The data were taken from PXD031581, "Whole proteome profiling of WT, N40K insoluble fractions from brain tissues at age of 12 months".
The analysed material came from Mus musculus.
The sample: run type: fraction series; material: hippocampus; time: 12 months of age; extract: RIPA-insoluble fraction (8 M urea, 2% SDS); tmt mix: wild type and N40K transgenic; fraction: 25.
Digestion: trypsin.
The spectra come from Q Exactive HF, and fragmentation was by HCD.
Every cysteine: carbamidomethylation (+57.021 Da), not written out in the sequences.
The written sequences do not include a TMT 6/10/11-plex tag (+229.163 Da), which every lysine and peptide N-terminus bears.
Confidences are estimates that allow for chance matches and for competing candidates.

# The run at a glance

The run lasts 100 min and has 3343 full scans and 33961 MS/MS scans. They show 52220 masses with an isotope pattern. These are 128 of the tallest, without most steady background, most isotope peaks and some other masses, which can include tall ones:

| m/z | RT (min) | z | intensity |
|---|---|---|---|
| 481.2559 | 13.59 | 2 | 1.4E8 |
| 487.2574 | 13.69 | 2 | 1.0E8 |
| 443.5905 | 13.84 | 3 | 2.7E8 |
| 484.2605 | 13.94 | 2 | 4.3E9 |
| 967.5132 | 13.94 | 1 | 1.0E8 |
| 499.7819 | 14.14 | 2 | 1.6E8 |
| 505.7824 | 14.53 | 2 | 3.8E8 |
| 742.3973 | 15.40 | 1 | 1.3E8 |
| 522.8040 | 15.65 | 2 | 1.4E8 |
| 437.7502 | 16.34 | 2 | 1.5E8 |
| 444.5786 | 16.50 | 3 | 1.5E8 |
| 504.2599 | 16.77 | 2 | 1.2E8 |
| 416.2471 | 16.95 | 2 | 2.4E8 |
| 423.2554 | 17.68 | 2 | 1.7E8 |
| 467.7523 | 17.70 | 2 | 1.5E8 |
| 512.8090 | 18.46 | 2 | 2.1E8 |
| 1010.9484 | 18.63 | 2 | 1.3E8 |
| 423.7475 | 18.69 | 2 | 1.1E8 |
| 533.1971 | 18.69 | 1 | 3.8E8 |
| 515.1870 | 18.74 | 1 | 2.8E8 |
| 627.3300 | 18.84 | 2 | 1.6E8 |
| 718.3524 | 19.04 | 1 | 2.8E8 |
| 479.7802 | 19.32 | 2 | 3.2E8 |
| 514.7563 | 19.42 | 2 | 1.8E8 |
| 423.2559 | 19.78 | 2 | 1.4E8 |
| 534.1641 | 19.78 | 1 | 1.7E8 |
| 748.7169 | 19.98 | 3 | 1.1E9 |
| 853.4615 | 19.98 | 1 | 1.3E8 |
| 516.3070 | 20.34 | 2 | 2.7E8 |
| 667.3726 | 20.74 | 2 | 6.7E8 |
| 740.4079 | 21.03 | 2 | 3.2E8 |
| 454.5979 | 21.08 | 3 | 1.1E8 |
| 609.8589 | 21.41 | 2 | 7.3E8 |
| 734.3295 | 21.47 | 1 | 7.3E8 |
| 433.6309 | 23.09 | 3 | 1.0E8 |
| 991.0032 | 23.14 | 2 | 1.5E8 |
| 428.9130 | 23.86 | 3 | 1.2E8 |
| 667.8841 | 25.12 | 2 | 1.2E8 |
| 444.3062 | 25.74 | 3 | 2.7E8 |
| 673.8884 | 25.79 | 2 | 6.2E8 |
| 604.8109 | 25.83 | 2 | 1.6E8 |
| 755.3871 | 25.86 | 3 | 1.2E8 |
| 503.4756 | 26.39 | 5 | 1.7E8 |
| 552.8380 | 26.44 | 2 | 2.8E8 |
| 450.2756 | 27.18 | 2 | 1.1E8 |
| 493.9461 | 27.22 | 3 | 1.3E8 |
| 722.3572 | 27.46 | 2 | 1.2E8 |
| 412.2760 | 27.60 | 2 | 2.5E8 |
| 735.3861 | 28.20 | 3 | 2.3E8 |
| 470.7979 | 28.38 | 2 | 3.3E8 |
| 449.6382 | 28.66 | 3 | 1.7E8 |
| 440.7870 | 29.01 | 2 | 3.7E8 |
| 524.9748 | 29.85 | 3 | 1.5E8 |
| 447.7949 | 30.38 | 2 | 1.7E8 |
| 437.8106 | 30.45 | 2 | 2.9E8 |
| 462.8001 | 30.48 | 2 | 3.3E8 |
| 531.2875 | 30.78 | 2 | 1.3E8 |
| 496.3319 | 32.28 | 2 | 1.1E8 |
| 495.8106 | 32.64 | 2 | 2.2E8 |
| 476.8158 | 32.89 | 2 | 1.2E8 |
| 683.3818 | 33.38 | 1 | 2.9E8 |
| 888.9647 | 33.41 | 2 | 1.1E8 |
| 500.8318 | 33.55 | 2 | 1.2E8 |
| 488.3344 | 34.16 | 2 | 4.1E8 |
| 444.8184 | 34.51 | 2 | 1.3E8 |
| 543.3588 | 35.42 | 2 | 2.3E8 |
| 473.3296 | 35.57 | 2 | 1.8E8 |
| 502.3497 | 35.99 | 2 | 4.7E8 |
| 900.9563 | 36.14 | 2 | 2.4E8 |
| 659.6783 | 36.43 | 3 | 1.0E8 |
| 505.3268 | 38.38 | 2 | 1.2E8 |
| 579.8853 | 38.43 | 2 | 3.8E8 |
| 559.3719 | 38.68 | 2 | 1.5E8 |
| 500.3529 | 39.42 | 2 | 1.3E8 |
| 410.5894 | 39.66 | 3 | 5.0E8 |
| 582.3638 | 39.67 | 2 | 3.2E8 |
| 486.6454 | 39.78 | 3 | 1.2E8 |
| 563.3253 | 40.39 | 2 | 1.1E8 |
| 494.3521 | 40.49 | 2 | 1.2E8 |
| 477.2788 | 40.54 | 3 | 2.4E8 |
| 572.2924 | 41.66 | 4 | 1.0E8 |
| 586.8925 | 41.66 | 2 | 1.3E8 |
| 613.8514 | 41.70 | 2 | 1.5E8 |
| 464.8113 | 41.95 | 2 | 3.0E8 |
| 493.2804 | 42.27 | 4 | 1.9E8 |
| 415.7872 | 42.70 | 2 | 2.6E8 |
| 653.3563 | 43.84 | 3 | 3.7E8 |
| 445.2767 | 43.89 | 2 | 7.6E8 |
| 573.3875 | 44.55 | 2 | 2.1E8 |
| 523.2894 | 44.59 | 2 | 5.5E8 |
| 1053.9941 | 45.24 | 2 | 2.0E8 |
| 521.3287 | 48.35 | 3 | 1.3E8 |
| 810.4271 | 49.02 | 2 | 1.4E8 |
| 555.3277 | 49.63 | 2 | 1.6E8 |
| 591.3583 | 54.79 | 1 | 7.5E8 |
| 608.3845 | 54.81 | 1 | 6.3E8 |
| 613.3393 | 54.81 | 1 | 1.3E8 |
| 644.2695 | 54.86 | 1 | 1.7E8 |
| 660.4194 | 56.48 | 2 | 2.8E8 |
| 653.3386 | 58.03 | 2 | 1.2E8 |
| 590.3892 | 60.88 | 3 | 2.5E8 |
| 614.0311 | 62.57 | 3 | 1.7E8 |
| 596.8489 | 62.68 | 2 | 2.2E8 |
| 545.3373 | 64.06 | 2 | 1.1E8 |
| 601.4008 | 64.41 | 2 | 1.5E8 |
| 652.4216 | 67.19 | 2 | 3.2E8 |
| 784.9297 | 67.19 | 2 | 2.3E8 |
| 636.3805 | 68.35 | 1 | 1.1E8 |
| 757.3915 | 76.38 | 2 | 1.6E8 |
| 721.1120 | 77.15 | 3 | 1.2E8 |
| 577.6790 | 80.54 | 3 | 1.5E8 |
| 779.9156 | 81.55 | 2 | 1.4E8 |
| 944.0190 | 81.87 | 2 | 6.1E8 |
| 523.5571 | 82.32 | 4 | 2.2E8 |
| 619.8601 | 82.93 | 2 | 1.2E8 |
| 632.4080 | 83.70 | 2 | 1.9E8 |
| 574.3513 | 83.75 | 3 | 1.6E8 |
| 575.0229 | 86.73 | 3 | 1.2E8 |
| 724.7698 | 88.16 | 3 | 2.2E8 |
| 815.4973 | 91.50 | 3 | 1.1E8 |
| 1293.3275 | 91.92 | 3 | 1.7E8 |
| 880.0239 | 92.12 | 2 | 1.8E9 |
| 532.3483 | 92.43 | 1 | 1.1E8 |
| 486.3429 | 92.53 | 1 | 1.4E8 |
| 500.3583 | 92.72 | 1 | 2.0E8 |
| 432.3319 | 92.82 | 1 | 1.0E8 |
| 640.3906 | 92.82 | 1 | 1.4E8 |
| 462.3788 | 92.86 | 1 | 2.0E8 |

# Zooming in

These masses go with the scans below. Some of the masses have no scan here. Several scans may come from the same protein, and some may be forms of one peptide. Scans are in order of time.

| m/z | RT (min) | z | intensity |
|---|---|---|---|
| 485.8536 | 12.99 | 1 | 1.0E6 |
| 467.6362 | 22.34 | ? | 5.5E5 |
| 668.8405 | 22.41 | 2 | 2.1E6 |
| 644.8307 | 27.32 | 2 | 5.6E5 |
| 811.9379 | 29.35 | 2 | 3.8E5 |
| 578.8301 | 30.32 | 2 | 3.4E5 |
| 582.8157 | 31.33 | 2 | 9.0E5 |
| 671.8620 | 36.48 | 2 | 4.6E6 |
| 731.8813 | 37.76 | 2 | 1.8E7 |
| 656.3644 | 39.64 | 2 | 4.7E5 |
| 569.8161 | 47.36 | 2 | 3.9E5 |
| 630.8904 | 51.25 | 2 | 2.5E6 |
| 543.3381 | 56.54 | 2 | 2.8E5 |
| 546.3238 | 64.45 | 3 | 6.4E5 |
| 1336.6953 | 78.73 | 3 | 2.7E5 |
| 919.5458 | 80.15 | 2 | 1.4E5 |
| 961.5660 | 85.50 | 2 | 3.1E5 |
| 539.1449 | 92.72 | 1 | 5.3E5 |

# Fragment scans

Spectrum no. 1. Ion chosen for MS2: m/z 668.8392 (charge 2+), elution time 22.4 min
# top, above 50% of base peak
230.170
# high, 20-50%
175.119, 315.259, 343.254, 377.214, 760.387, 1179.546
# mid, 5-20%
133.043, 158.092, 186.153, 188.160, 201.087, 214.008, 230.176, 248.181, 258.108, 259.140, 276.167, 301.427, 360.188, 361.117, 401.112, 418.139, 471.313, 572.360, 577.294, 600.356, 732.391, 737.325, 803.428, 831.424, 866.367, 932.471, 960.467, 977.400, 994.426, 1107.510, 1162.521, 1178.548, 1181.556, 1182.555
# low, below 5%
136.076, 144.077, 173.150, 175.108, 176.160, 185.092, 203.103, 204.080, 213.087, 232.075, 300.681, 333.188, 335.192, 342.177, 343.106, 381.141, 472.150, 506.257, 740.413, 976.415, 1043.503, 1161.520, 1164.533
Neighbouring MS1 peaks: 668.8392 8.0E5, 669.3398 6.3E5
Identified fragments: tag ion at 230.170 | y1 at 175.119 | b1 at 343.254 | a1 at 315.259 | y3 at 377.214 | b4 at 760.387 | b2 at 471.313 | y1-NH3 at 158.092 | y8 at 994.426 | b3 at 600.356 | b5 at 831.424 | y6 at 737.325 | b6 at 960.467 | y2-NH3 at 259.140 | imm. C(cam) at 133.043 | a4 at 732.391 | y2 at 276.167 | int. ECA at 361.117 | a6 at 932.471 | int. QE at 258.108 | y5 at 577.294 | y3-NH3 at 360.188 | int. AE at 201.087 | a3 at 572.360 | y7 at 866.367 | y8-NH3 at 977.400 | a5 at 803.428 | int. QEC at 418.139 | int. TT at 203.103 | int. TT-H2O at 185.092 | int. TT-CO at 175.108 | int. CA at 232.075 | int. ECA-H2O at 343.106 | y8-H2O at 976.415 | int. CA-CO at 204.080 | b7-H2O at 1043.503 | y4 at 506.257
Peptide call: IQECAETTR (prob. 99%)

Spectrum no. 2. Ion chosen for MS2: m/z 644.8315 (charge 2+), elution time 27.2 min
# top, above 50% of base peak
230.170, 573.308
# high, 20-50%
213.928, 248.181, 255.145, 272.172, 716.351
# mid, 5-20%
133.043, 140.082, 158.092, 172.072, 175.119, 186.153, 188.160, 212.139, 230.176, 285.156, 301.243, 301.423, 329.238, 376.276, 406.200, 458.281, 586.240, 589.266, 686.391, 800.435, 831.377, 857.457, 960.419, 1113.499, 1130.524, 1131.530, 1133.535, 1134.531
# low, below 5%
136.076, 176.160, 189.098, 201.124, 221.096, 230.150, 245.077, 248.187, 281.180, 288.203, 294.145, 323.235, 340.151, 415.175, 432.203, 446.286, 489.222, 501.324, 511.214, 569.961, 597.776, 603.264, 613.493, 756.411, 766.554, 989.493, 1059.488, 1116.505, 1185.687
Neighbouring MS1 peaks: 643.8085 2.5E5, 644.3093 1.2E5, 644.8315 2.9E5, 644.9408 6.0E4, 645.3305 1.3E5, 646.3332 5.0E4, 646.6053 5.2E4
Identified fragments: tag ion at 230.170 | b3 at 573.308 | y6 at 716.351 | y2-NH3 at 255.145 | y2 at 272.172 | a1 at 301.243 | y1-NH3 at 158.092 | b2 at 458.281 | y7 at 831.377 | b1 at 329.238 | b4 at 686.391 | y1 at 175.119 | y8 at 960.419 | imm. C(cam) at 133.043 | b6 at 857.457 | b5 at 800.435 | y5-NH3 at 586.240 | int. NG at 172.072 | int. ING at 285.156 | int. ED at 245.077 | y3-NH3 at 415.175 | y4 at 489.222 | y5 at 603.264 | y3 at 432.203
Peptide call: VEDINGCPR (prob. 99%)

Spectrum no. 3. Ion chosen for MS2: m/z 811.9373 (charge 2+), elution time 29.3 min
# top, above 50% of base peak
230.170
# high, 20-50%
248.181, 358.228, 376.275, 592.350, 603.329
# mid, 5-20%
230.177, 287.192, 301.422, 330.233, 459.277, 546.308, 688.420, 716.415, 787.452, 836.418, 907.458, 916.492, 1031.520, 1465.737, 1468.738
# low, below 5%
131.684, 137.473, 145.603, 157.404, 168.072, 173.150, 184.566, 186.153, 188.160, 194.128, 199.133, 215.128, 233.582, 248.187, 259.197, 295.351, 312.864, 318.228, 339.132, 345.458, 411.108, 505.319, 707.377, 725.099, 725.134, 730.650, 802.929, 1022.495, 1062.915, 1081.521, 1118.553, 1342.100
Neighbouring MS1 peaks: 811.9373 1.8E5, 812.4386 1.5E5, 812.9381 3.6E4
Identified fragments: tag ion at 230.170 | y1 at 376.275 | y3 at 592.350 | b5 at 603.329 | b2 at 358.228 | b6 at 716.415 | a6 at 688.420 | b9 at 1031.520 | a2 at 330.233 | b4 at 546.308 | b3 at 459.277 | b1 at 287.192 | b8 at 916.492 | b7 at 787.452 | y5 at 836.418 | y6 at 907.458 | y4 at 707.377 | a1 at 259.197 | y2 at 505.319 | precursor-H2O++ at 802.929 | b10 at 1118.553
Peptide call: GATSGLAEDSEK (prob. 99%)

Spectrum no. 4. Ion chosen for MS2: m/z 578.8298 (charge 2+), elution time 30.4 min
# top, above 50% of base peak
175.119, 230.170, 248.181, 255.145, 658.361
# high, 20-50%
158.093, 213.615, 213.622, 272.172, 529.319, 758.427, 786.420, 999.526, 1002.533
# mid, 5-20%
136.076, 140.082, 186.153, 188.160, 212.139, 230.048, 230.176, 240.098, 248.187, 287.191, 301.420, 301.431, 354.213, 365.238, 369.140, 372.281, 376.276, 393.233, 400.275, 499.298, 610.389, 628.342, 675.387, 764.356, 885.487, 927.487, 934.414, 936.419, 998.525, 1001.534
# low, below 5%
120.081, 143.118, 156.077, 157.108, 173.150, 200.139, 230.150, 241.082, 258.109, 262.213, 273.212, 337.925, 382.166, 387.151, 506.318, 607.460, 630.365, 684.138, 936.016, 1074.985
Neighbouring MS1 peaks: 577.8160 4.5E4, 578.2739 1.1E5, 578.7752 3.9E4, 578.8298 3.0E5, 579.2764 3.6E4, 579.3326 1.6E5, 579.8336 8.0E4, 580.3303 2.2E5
Identified fragments: tag ion at 230.170 | b4 at 658.361 | y2-NH3 at 255.145 | y1 at 175.119 | b5 at 786.420 | y2 at 272.172 | b3 at 529.319 | y1-NH3 at 158.093 | a5 at 758.427 | b1 at 287.191 | y5 at 628.342 | b2 at 400.275 | y4 at 499.298 | a2 at 372.281 | b6 at 885.487 | y3-NH3 at 354.213 | int. EQ-H2O at 240.098 | int. EEQ-H2O at 369.140 | a4 at 630.365 | int. EEQ at 387.151 | y1-H2O at 157.108 | int. EQ at 258.109
Peptide call: GLEEQVPR (prob. 99%)

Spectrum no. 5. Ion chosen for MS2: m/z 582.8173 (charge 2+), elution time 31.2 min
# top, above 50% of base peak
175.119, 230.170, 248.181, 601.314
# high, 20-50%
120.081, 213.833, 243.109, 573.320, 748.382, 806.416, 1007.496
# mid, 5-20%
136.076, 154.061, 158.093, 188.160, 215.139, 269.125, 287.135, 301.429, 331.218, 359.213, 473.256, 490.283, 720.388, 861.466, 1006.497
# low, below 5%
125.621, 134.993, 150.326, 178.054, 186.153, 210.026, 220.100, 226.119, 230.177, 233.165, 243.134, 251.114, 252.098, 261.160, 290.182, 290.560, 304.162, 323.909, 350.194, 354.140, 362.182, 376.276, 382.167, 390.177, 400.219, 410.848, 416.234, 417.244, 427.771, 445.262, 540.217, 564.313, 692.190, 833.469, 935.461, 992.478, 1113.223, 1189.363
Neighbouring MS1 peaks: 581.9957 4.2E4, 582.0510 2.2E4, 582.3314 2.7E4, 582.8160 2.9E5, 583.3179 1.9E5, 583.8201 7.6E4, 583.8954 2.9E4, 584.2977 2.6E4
Identified fragments: y1 at 175.119 | b4 at 601.314 | tag ion at 230.170 | imm. F at 120.081 | b5 at 748.382 | y7 at 806.416 | a4 at 573.320 | int. GGQ at 243.109 | a5 at 720.388 | y1-NH3 at 158.093 | a1 at 331.218 | b3 at 473.256 | b1 at 359.213 | b6 at 861.466 | y2-NH3 at 287.135 | int. LE-CO at 215.139 | y2 at 304.162 | b2 at 416.234 | int. GGQF at 390.177 | int. FL at 261.160 | y3-NH3 at 400.219 | int. FL-CO at 233.165 | y4 at 564.313 | a3 at 445.262 | a6 at 833.469 | y3 at 417.244 | int. LE at 243.134
Peptide call: EGGQFLER (prob. 99%)

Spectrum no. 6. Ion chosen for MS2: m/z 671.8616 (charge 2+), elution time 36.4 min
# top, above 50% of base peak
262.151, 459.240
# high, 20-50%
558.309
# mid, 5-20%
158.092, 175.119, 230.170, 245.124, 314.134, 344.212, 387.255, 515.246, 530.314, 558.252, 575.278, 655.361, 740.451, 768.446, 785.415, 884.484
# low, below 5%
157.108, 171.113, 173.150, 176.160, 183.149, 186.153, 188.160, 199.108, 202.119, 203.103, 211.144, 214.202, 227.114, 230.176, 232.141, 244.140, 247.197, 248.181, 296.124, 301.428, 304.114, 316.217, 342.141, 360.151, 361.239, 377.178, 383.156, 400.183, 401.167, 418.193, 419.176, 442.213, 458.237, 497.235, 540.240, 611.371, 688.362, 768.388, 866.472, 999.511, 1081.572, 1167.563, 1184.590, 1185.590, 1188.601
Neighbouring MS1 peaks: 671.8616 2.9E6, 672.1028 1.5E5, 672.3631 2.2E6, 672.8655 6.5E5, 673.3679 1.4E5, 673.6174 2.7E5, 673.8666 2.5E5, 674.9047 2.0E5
Identified fragments: y2 at 262.151 | b2 at 459.240 | b3 at 558.309 | y1 at 175.119 | y8 at 884.484 | tag ion at 230.170 | y7 at 785.415 | b5 at 768.446 | b4 at 655.361 | y5-NH3 at 558.252 | int. PTD at 314.134 | b1 at 344.212 | y2-NH3 at 245.124 | y1-NH3 at 158.092 | y5 at 575.278 | a5 at 740.451 | a3 at 530.314 | int. PTD-H2O at 296.124 | y2-H2O at 244.140 | int. PTDS at 401.167 | int. PL-CO at 183.149 | int. PT at 199.108 | int. PL at 211.144 | y3-NH3 at 360.151 | a1 at 316.217 | y3 at 377.178 | int. PT-CO at 171.113 | y9 at 999.511 | y8-H2O at 866.472 | b2-NH3 at 442.213 | b8 at 1081.572 | y6 at 688.362 | y7-NH3 at 768.388 | y1-H2O at 157.108 | int. TDS at 304.114
Peptide call: NDVPLPTDSR (prob. 99%)

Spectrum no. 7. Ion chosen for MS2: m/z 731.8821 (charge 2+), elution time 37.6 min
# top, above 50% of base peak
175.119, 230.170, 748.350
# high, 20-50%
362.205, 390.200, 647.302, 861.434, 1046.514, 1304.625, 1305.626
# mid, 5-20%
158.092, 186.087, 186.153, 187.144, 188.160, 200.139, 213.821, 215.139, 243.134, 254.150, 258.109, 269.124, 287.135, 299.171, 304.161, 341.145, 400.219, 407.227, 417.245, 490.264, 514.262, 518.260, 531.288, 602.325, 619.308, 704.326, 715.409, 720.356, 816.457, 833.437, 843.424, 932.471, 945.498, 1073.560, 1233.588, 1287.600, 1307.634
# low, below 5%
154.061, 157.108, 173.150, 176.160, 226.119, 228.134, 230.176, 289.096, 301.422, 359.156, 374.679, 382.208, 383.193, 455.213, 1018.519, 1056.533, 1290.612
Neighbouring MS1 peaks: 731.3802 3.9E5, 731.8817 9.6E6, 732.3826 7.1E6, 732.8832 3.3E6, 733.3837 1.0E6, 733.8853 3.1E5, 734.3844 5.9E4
Identified fragments: y1 at 175.119 | tag ion at 230.170 | b4 at 748.350 | b3 at 647.302 | b1 at 390.200 | a1 at 362.205 | b5 at 861.434 | b7 at 1046.514 | y1-NH3 at 158.092 | b6 at 932.471 | b2 at 518.260 | y7 at 816.457 | y5 at 602.325 | y4-NH3 at 514.262 | y2-NH3 at 287.135 | y9 at 1073.560 | int. AN at 186.087 | a3 at 619.308 | int. QE at 258.109 | int. NL-CO at 200.139 | y6 at 715.409 | y2 at 304.161 | y3-NH3 at 400.219 | int. IAN at 299.171 | a5 at 833.437 | a4 at 720.356 | y8 at 945.498 | y3 at 417.245 | int. QET-H2O at 341.145 | b5-H2O at 843.424 | int. TI at 215.139 | a2 at 490.264 | int. TI-CO at 187.144 | y4 at 531.288 | int. LE at 243.134 | int. QET at 359.156 | int. NL at 228.134 | a7 at 1018.519 | y9-NH3 at 1056.533 | y1-H2O at 157.108
Peptide call: CQETIANLER (prob. 99%)

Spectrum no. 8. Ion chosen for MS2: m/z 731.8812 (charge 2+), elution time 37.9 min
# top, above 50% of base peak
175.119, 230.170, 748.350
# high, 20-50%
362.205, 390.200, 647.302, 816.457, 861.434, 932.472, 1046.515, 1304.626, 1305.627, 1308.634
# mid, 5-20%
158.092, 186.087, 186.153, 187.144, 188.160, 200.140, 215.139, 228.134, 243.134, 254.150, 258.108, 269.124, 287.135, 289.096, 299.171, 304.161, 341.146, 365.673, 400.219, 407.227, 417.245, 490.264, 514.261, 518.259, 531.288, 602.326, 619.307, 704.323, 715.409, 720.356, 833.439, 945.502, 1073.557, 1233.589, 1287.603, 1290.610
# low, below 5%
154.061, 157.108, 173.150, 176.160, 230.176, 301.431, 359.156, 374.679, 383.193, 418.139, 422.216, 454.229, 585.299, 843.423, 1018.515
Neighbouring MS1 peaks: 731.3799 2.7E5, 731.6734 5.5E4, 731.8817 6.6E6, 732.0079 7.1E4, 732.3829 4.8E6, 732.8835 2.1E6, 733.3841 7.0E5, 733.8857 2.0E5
The same precursor as scan 7 and at about the same time. Shared peaks include that scan's y2, y3, y4, y5, y6, y7, y8 and y9.
Identified fragments: y1 at 175.119 | b4 at 748.350 | tag ion at 230.170 | b3 at 647.302 | b1 at 390.200 | a1 at 362.205 | b5 at 861.434 | b7 at 1046.515 | b6 at 932.472 | y7 at 816.457 | b2 at 518.259 | y1-NH3 at 158.092 | y5 at 602.326 | int. AN at 186.087 | y2-NH3 at 287.135 | y3-NH3 at 400.219 | y2 at 304.161 | a3 at 619.307 | int. QE at 258.108 | y6 at 715.409 | y9 at 1073.557 | a2 at 490.264 | y4-NH3 at 514.261 | int. LE at 243.134 | int. TI at 215.139 | int. IAN at 299.171 | y8 at 945.502 | y3 at 417.245 | y4 at 531.288 | a4 at 720.356 | a5 at 833.439 | int. NL-CO at 200.140 | int. TI-CO at 187.144 | int. QET-H2O at 341.146 | int. NL at 228.134 | int. QET at 359.156 | b5-H2O at 843.423 | y5-NH3 at 585.299 | a7 at 1018.515 | y1-H2O at 157.108
Peptide call: CQETIANLER (prob. 99%)

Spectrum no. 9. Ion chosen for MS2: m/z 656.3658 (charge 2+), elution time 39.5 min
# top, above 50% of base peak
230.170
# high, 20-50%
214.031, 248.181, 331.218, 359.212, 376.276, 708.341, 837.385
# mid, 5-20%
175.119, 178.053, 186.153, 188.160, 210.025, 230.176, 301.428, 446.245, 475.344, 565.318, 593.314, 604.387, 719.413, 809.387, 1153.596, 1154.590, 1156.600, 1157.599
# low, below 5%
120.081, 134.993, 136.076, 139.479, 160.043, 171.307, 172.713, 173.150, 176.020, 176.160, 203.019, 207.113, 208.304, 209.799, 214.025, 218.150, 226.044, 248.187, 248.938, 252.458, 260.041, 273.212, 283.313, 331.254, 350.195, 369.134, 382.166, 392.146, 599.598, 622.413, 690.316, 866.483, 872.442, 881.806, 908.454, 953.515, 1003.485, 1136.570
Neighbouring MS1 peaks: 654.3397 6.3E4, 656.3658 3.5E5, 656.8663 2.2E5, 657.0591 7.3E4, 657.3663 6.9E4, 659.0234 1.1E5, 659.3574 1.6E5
Identified fragments: tag ion at 230.170 | y1 at 376.276 | b4 at 708.341 | b5 at 837.385 | a1 at 331.218 | b1 at 359.212 | y3 at 604.387 | y2 at 475.344 | b2 at 446.245 | a3 at 565.318 | a5 at 809.387 | b3 at 593.314 | y4 at 719.413 | y6 at 953.515 | y5 at 866.483 | imm. F at 120.081 | int. FDE at 392.146
Peptide call: ESFDEVK (prob. 99%)

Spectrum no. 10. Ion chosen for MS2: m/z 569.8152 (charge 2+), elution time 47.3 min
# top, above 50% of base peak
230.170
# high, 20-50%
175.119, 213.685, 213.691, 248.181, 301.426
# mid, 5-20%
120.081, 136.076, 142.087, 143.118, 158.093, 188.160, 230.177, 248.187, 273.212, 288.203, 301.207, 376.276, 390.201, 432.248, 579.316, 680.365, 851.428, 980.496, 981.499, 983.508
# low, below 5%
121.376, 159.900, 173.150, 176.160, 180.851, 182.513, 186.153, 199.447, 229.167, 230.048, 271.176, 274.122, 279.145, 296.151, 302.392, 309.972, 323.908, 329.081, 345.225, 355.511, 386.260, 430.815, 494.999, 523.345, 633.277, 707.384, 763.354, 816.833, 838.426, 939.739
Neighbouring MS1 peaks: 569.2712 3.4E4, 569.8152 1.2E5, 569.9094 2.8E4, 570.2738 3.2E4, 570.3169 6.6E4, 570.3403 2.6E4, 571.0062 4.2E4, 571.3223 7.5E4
Identified fragments: tag ion at 230.170 | y1 at 175.119 | b1 at 301.207 | y1-NH3 at 158.093 | b2 at 432.248 | b3 at 579.316 | a1 at 273.212 | b6 at 851.428 | imm. F at 120.081 | b4 at 680.365 | y2 at 288.203 | y3 at 345.225 | y2-NH3 at 271.176 | y6 at 707.384 | y7 at 838.426
Peptide call: AMFTNGLR (prob. 99%)

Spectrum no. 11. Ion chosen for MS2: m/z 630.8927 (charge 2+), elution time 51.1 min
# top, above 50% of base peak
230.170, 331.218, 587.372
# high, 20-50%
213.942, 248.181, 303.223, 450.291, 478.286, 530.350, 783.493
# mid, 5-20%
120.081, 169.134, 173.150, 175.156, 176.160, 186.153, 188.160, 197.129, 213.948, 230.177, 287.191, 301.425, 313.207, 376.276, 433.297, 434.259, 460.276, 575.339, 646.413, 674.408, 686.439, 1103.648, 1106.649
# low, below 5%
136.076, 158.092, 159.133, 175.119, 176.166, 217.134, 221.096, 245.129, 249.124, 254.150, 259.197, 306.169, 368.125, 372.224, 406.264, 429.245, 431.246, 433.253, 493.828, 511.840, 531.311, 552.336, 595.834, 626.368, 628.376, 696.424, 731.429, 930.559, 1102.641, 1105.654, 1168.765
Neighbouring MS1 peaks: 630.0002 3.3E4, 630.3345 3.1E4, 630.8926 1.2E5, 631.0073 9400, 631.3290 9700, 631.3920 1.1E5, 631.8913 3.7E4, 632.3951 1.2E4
Identified fragments: tag ion at 230.170 | y4 at 587.372 | b1 at 331.218 | b2 at 478.286 | y6 at 783.493 | y3 at 530.350 | a1 at 303.223 | a2 at 450.291 | y1 at 376.276 | y5 at 686.439 | b2-H2O at 460.276 | int. PV-CO at 169.134 | a4 at 646.413 | b4 at 674.408 | imm. F at 120.081 | y2 at 433.297 | int. PV at 197.129 | b3 at 575.339 | y7 at 930.559 | b5 at 731.429 | int. FP-CO at 217.134 | int. PVG at 254.150 | int. FP at 245.129
Peptide call: TFPVGPGK (prob. 99%)

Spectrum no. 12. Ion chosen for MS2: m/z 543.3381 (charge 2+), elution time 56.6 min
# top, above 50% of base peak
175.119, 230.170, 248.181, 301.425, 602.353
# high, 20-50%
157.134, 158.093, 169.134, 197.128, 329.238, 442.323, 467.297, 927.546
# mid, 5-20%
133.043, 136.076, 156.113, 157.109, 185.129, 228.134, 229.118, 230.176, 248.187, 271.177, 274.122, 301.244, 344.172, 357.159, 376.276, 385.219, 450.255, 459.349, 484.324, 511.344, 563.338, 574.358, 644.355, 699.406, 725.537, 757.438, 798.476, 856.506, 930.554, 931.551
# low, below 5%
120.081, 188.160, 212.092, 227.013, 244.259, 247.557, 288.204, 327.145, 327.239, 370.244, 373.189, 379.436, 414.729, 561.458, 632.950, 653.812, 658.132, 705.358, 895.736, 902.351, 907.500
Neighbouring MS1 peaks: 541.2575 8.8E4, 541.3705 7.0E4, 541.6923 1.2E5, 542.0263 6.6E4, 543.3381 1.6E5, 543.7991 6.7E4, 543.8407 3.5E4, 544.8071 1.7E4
Identified fragments: y1 at 175.119 | tag ion at 230.170 | b3 at 602.353 | b1 at 329.238 | y1-NH3 at 158.093 | b2 at 442.323 | y4-NH3 at 467.297 | y6 at 757.438 | imm. C(cam) at 133.043 | int. CPV at 357.159 | a1 at 301.244 | a3 at 574.358 | y2-NH3 at 271.177 | b5 at 798.476 | y4 at 484.324 | y5 at 644.355 | y1-H2O at 157.109 | b4 at 699.406 | y3-NH3 at 370.244 | y2 at 288.204
Peptide call: VLCPVLR (prob. 99%)

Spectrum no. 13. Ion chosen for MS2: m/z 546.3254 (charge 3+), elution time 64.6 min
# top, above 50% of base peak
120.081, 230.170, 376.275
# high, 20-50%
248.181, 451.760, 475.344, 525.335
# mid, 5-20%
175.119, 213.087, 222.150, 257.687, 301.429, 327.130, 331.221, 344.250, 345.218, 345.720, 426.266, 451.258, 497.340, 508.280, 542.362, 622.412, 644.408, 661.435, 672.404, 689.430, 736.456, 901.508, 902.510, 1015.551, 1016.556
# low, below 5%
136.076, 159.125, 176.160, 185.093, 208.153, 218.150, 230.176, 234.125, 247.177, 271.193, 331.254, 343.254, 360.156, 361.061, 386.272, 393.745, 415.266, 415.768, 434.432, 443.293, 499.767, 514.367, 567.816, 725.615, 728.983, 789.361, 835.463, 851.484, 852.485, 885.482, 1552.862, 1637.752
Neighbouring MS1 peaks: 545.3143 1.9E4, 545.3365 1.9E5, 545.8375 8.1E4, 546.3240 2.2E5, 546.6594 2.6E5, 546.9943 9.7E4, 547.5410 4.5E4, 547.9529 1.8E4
Identified fragments: imm. F at 120.081 | y1 at 376.275 | tag ion at 230.170 | y2 at 475.344 | b3-NH3 at 525.335 | b6++ isotope at 451.760 | b4-NH3 at 672.404 | b6++ at 451.258 | a4 at 661.435 | int. PD at 213.087 | int. PDN at 327.130 | b4 at 689.430 | y4 at 736.456 | b2++ at 222.150 | b6 at 901.508 | y3 at 622.412 | b3 at 542.362 | b2-NH3 at 426.266 | b7 isotope at 1016.556 | b7 at 1015.551 | b7++ at 508.280 | b4++ at 345.218 | b1 at 386.272 | a3 at 514.367 | int. PD-CO at 185.093 | b7-NH3++ at 499.767 | b2 at 443.293 | y5 at 851.484 | int. FPD at 360.156 | b5++ at 393.745
Peptide call: RGVFPDNFVK (prob. 99%)

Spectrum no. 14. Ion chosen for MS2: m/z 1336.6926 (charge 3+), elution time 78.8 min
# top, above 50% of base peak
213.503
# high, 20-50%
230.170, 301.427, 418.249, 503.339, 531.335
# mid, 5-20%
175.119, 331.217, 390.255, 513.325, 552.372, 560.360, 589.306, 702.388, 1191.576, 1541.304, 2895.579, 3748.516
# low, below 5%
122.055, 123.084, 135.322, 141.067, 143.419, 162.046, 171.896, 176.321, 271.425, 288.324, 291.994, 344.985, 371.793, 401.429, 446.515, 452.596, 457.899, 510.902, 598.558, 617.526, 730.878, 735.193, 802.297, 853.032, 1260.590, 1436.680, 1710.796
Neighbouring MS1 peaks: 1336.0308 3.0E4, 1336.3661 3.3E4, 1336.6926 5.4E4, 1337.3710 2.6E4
Identified fragments: b3 at 531.335 | tag ion at 230.170 | b2 at 418.249 | a3 at 503.339 | b3-H2O at 513.325 | int. PPK at 552.372 | b1 at 331.217 | y12 at 1191.576 | y1 at 175.119 | y6 at 589.306 | y7 at 702.388 | a2 at 390.255 | y15 at 1436.680 | y13-H2O at 1260.590
Peptide call: TSLPPKP[+15.9949]GTMAAASSGPASLSSVASSPMSSSLGTAGQR as its M+2 isotope (prob. 40%); alternatively TSLPPKPGTM[+15.9949]AAASSGPASLSSVASSPMSSSLGTAGQR as its M+2 isotope (prob. 10%)
The peaks do not settle the modification site.

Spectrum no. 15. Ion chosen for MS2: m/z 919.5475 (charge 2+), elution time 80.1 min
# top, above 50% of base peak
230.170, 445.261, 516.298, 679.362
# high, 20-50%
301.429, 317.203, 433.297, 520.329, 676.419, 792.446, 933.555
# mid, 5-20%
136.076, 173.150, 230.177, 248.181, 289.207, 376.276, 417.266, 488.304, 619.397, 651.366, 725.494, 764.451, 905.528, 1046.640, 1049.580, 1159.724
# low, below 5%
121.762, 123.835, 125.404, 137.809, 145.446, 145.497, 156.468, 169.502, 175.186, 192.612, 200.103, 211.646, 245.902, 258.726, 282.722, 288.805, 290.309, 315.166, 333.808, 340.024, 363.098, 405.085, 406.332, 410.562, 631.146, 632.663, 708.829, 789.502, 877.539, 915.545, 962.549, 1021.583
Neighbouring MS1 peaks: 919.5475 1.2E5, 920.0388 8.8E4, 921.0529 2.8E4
Identified fragments: tag ion at 230.170 | b4 at 679.362 | b3 at 516.298 | b2 at 445.261 | b5 at 792.446 | y3 at 520.329 | y5 at 676.419 | b1 at 317.203 | y8 at 933.555 | y2 at 433.297 | y1 at 376.276 | a4 at 651.366 | a3 at 488.304 | b6 at 905.528 | a2 at 417.266 | b8 at 1049.580 | a1 at 289.207 | y10 at 1159.724 | y4 at 619.397 | imm. Y at 136.076 | a5 at 764.451 | y9 at 1046.640 | a6 at 877.539 | y6 at 789.502 | b7 at 962.549 | a8 at 1021.583 | y8-H2O at 915.545 | int. GSIG at 315.166 | int. QA at 200.103
Peptide call: SQAYLIGSIGVSGK (prob. 99%)

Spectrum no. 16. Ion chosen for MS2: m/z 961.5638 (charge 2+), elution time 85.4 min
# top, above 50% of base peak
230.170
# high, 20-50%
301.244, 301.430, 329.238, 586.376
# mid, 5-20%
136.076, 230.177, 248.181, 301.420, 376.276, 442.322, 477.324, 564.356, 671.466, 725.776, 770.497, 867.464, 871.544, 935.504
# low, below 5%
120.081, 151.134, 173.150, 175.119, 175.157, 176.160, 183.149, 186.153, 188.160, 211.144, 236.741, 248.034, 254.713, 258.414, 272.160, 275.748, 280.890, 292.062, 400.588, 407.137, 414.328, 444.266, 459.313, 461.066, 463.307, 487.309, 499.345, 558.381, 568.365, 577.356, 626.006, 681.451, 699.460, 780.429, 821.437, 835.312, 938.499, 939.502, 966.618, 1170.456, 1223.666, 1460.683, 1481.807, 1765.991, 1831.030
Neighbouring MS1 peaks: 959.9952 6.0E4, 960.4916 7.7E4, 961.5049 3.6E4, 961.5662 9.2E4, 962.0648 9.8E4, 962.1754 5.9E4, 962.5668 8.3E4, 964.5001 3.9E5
Identified fragments: tag ion at 230.170 | b4 at 586.376 | b1 at 329.238 | a1 at 301.244 | y1 at 376.276 | b2 at 442.322 | y3 at 564.356 | y2 at 477.324 | y6 at 867.464 | a5 at 671.466 | b6 at 770.497 | b7 at 871.544 | b3 at 499.345 | a4 at 558.381 | y7 isotope at 939.502 | y7 at 938.499 | b5-H2O at 681.451 | y5 at 780.429 | b8-H2O at 966.618 | a2 at 414.328 | y2-H2O at 459.313 | y10 at 1223.666 | b5 at 699.460 | b4-H2O at 568.365 | int. SIA at 272.160
Peptide call: VIGSIATIASSESTK (prob. 99%)

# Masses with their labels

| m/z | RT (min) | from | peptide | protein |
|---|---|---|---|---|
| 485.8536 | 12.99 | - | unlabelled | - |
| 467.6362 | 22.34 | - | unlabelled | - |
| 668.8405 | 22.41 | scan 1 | IQECAETTR | Sorcs3 |
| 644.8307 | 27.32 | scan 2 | VEDINGCPR | Nav3 |
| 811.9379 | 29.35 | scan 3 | GATSGLAEDSEK | Nav3 |
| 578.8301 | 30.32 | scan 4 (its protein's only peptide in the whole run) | GLEEQVPR | Fjx1 (rests on one peptide) |
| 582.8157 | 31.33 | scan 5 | EGGQFLER | Psd3 |
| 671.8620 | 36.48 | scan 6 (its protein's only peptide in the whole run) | NDVPLPTDSR | Jam3 (rests on one peptide) |
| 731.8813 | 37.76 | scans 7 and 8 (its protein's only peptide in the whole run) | CQETIANLER | Arc (rests on one peptide) |
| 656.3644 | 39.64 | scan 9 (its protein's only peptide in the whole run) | ESFDEVK | Rasd2 (rests on one peptide) |
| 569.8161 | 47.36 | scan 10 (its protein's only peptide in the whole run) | AMFTNGLR | Keap1 (rests on one peptide) |
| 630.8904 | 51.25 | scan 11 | TFPVGPGK | Psd3 |
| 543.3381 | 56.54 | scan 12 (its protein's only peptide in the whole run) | VLCPVLR | Nanos1 (rests on one peptide) |
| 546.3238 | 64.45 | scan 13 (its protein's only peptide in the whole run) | RGVFPDNFVK | Sh3kbp1 (rests on one peptide) |
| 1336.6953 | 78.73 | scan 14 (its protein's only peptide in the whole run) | TSLPPKP[+15.9949]GTMAAASSGPASLSSVASSPMSSSLGTAGQR as its M+2 isotope (only a guess) | Sh3kbp1, if the peptide is right (rests on one peptide) |
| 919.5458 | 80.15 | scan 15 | SQAYLIGSIGVSGK | Nav3 |
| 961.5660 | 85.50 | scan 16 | VIGSIATIASSESTK | Sorcs3 |
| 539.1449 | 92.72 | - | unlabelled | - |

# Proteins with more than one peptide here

- Scans 1 and 16: 2 peptides of VPS10 domain-containing receptor SorCS3 (Sorcs3, Q8VI51). These scans cover residues 370-378 and 1197-1211 of its 1219 residues.
- Scans 2, 3 and 15: 3 peptides of Neuron navigator 3 (Nav3, Q80TN7). These scans cover residues 125-133, 964-975 and 1908-1921 of its 2359 residues.
- Scans 5 and 11: 2 peptides of PH and SEC7 domain-containing protein 3 (Psd3, Q2PFD7). These scans cover residues 180-187 and 473-480 of its 1037 residues.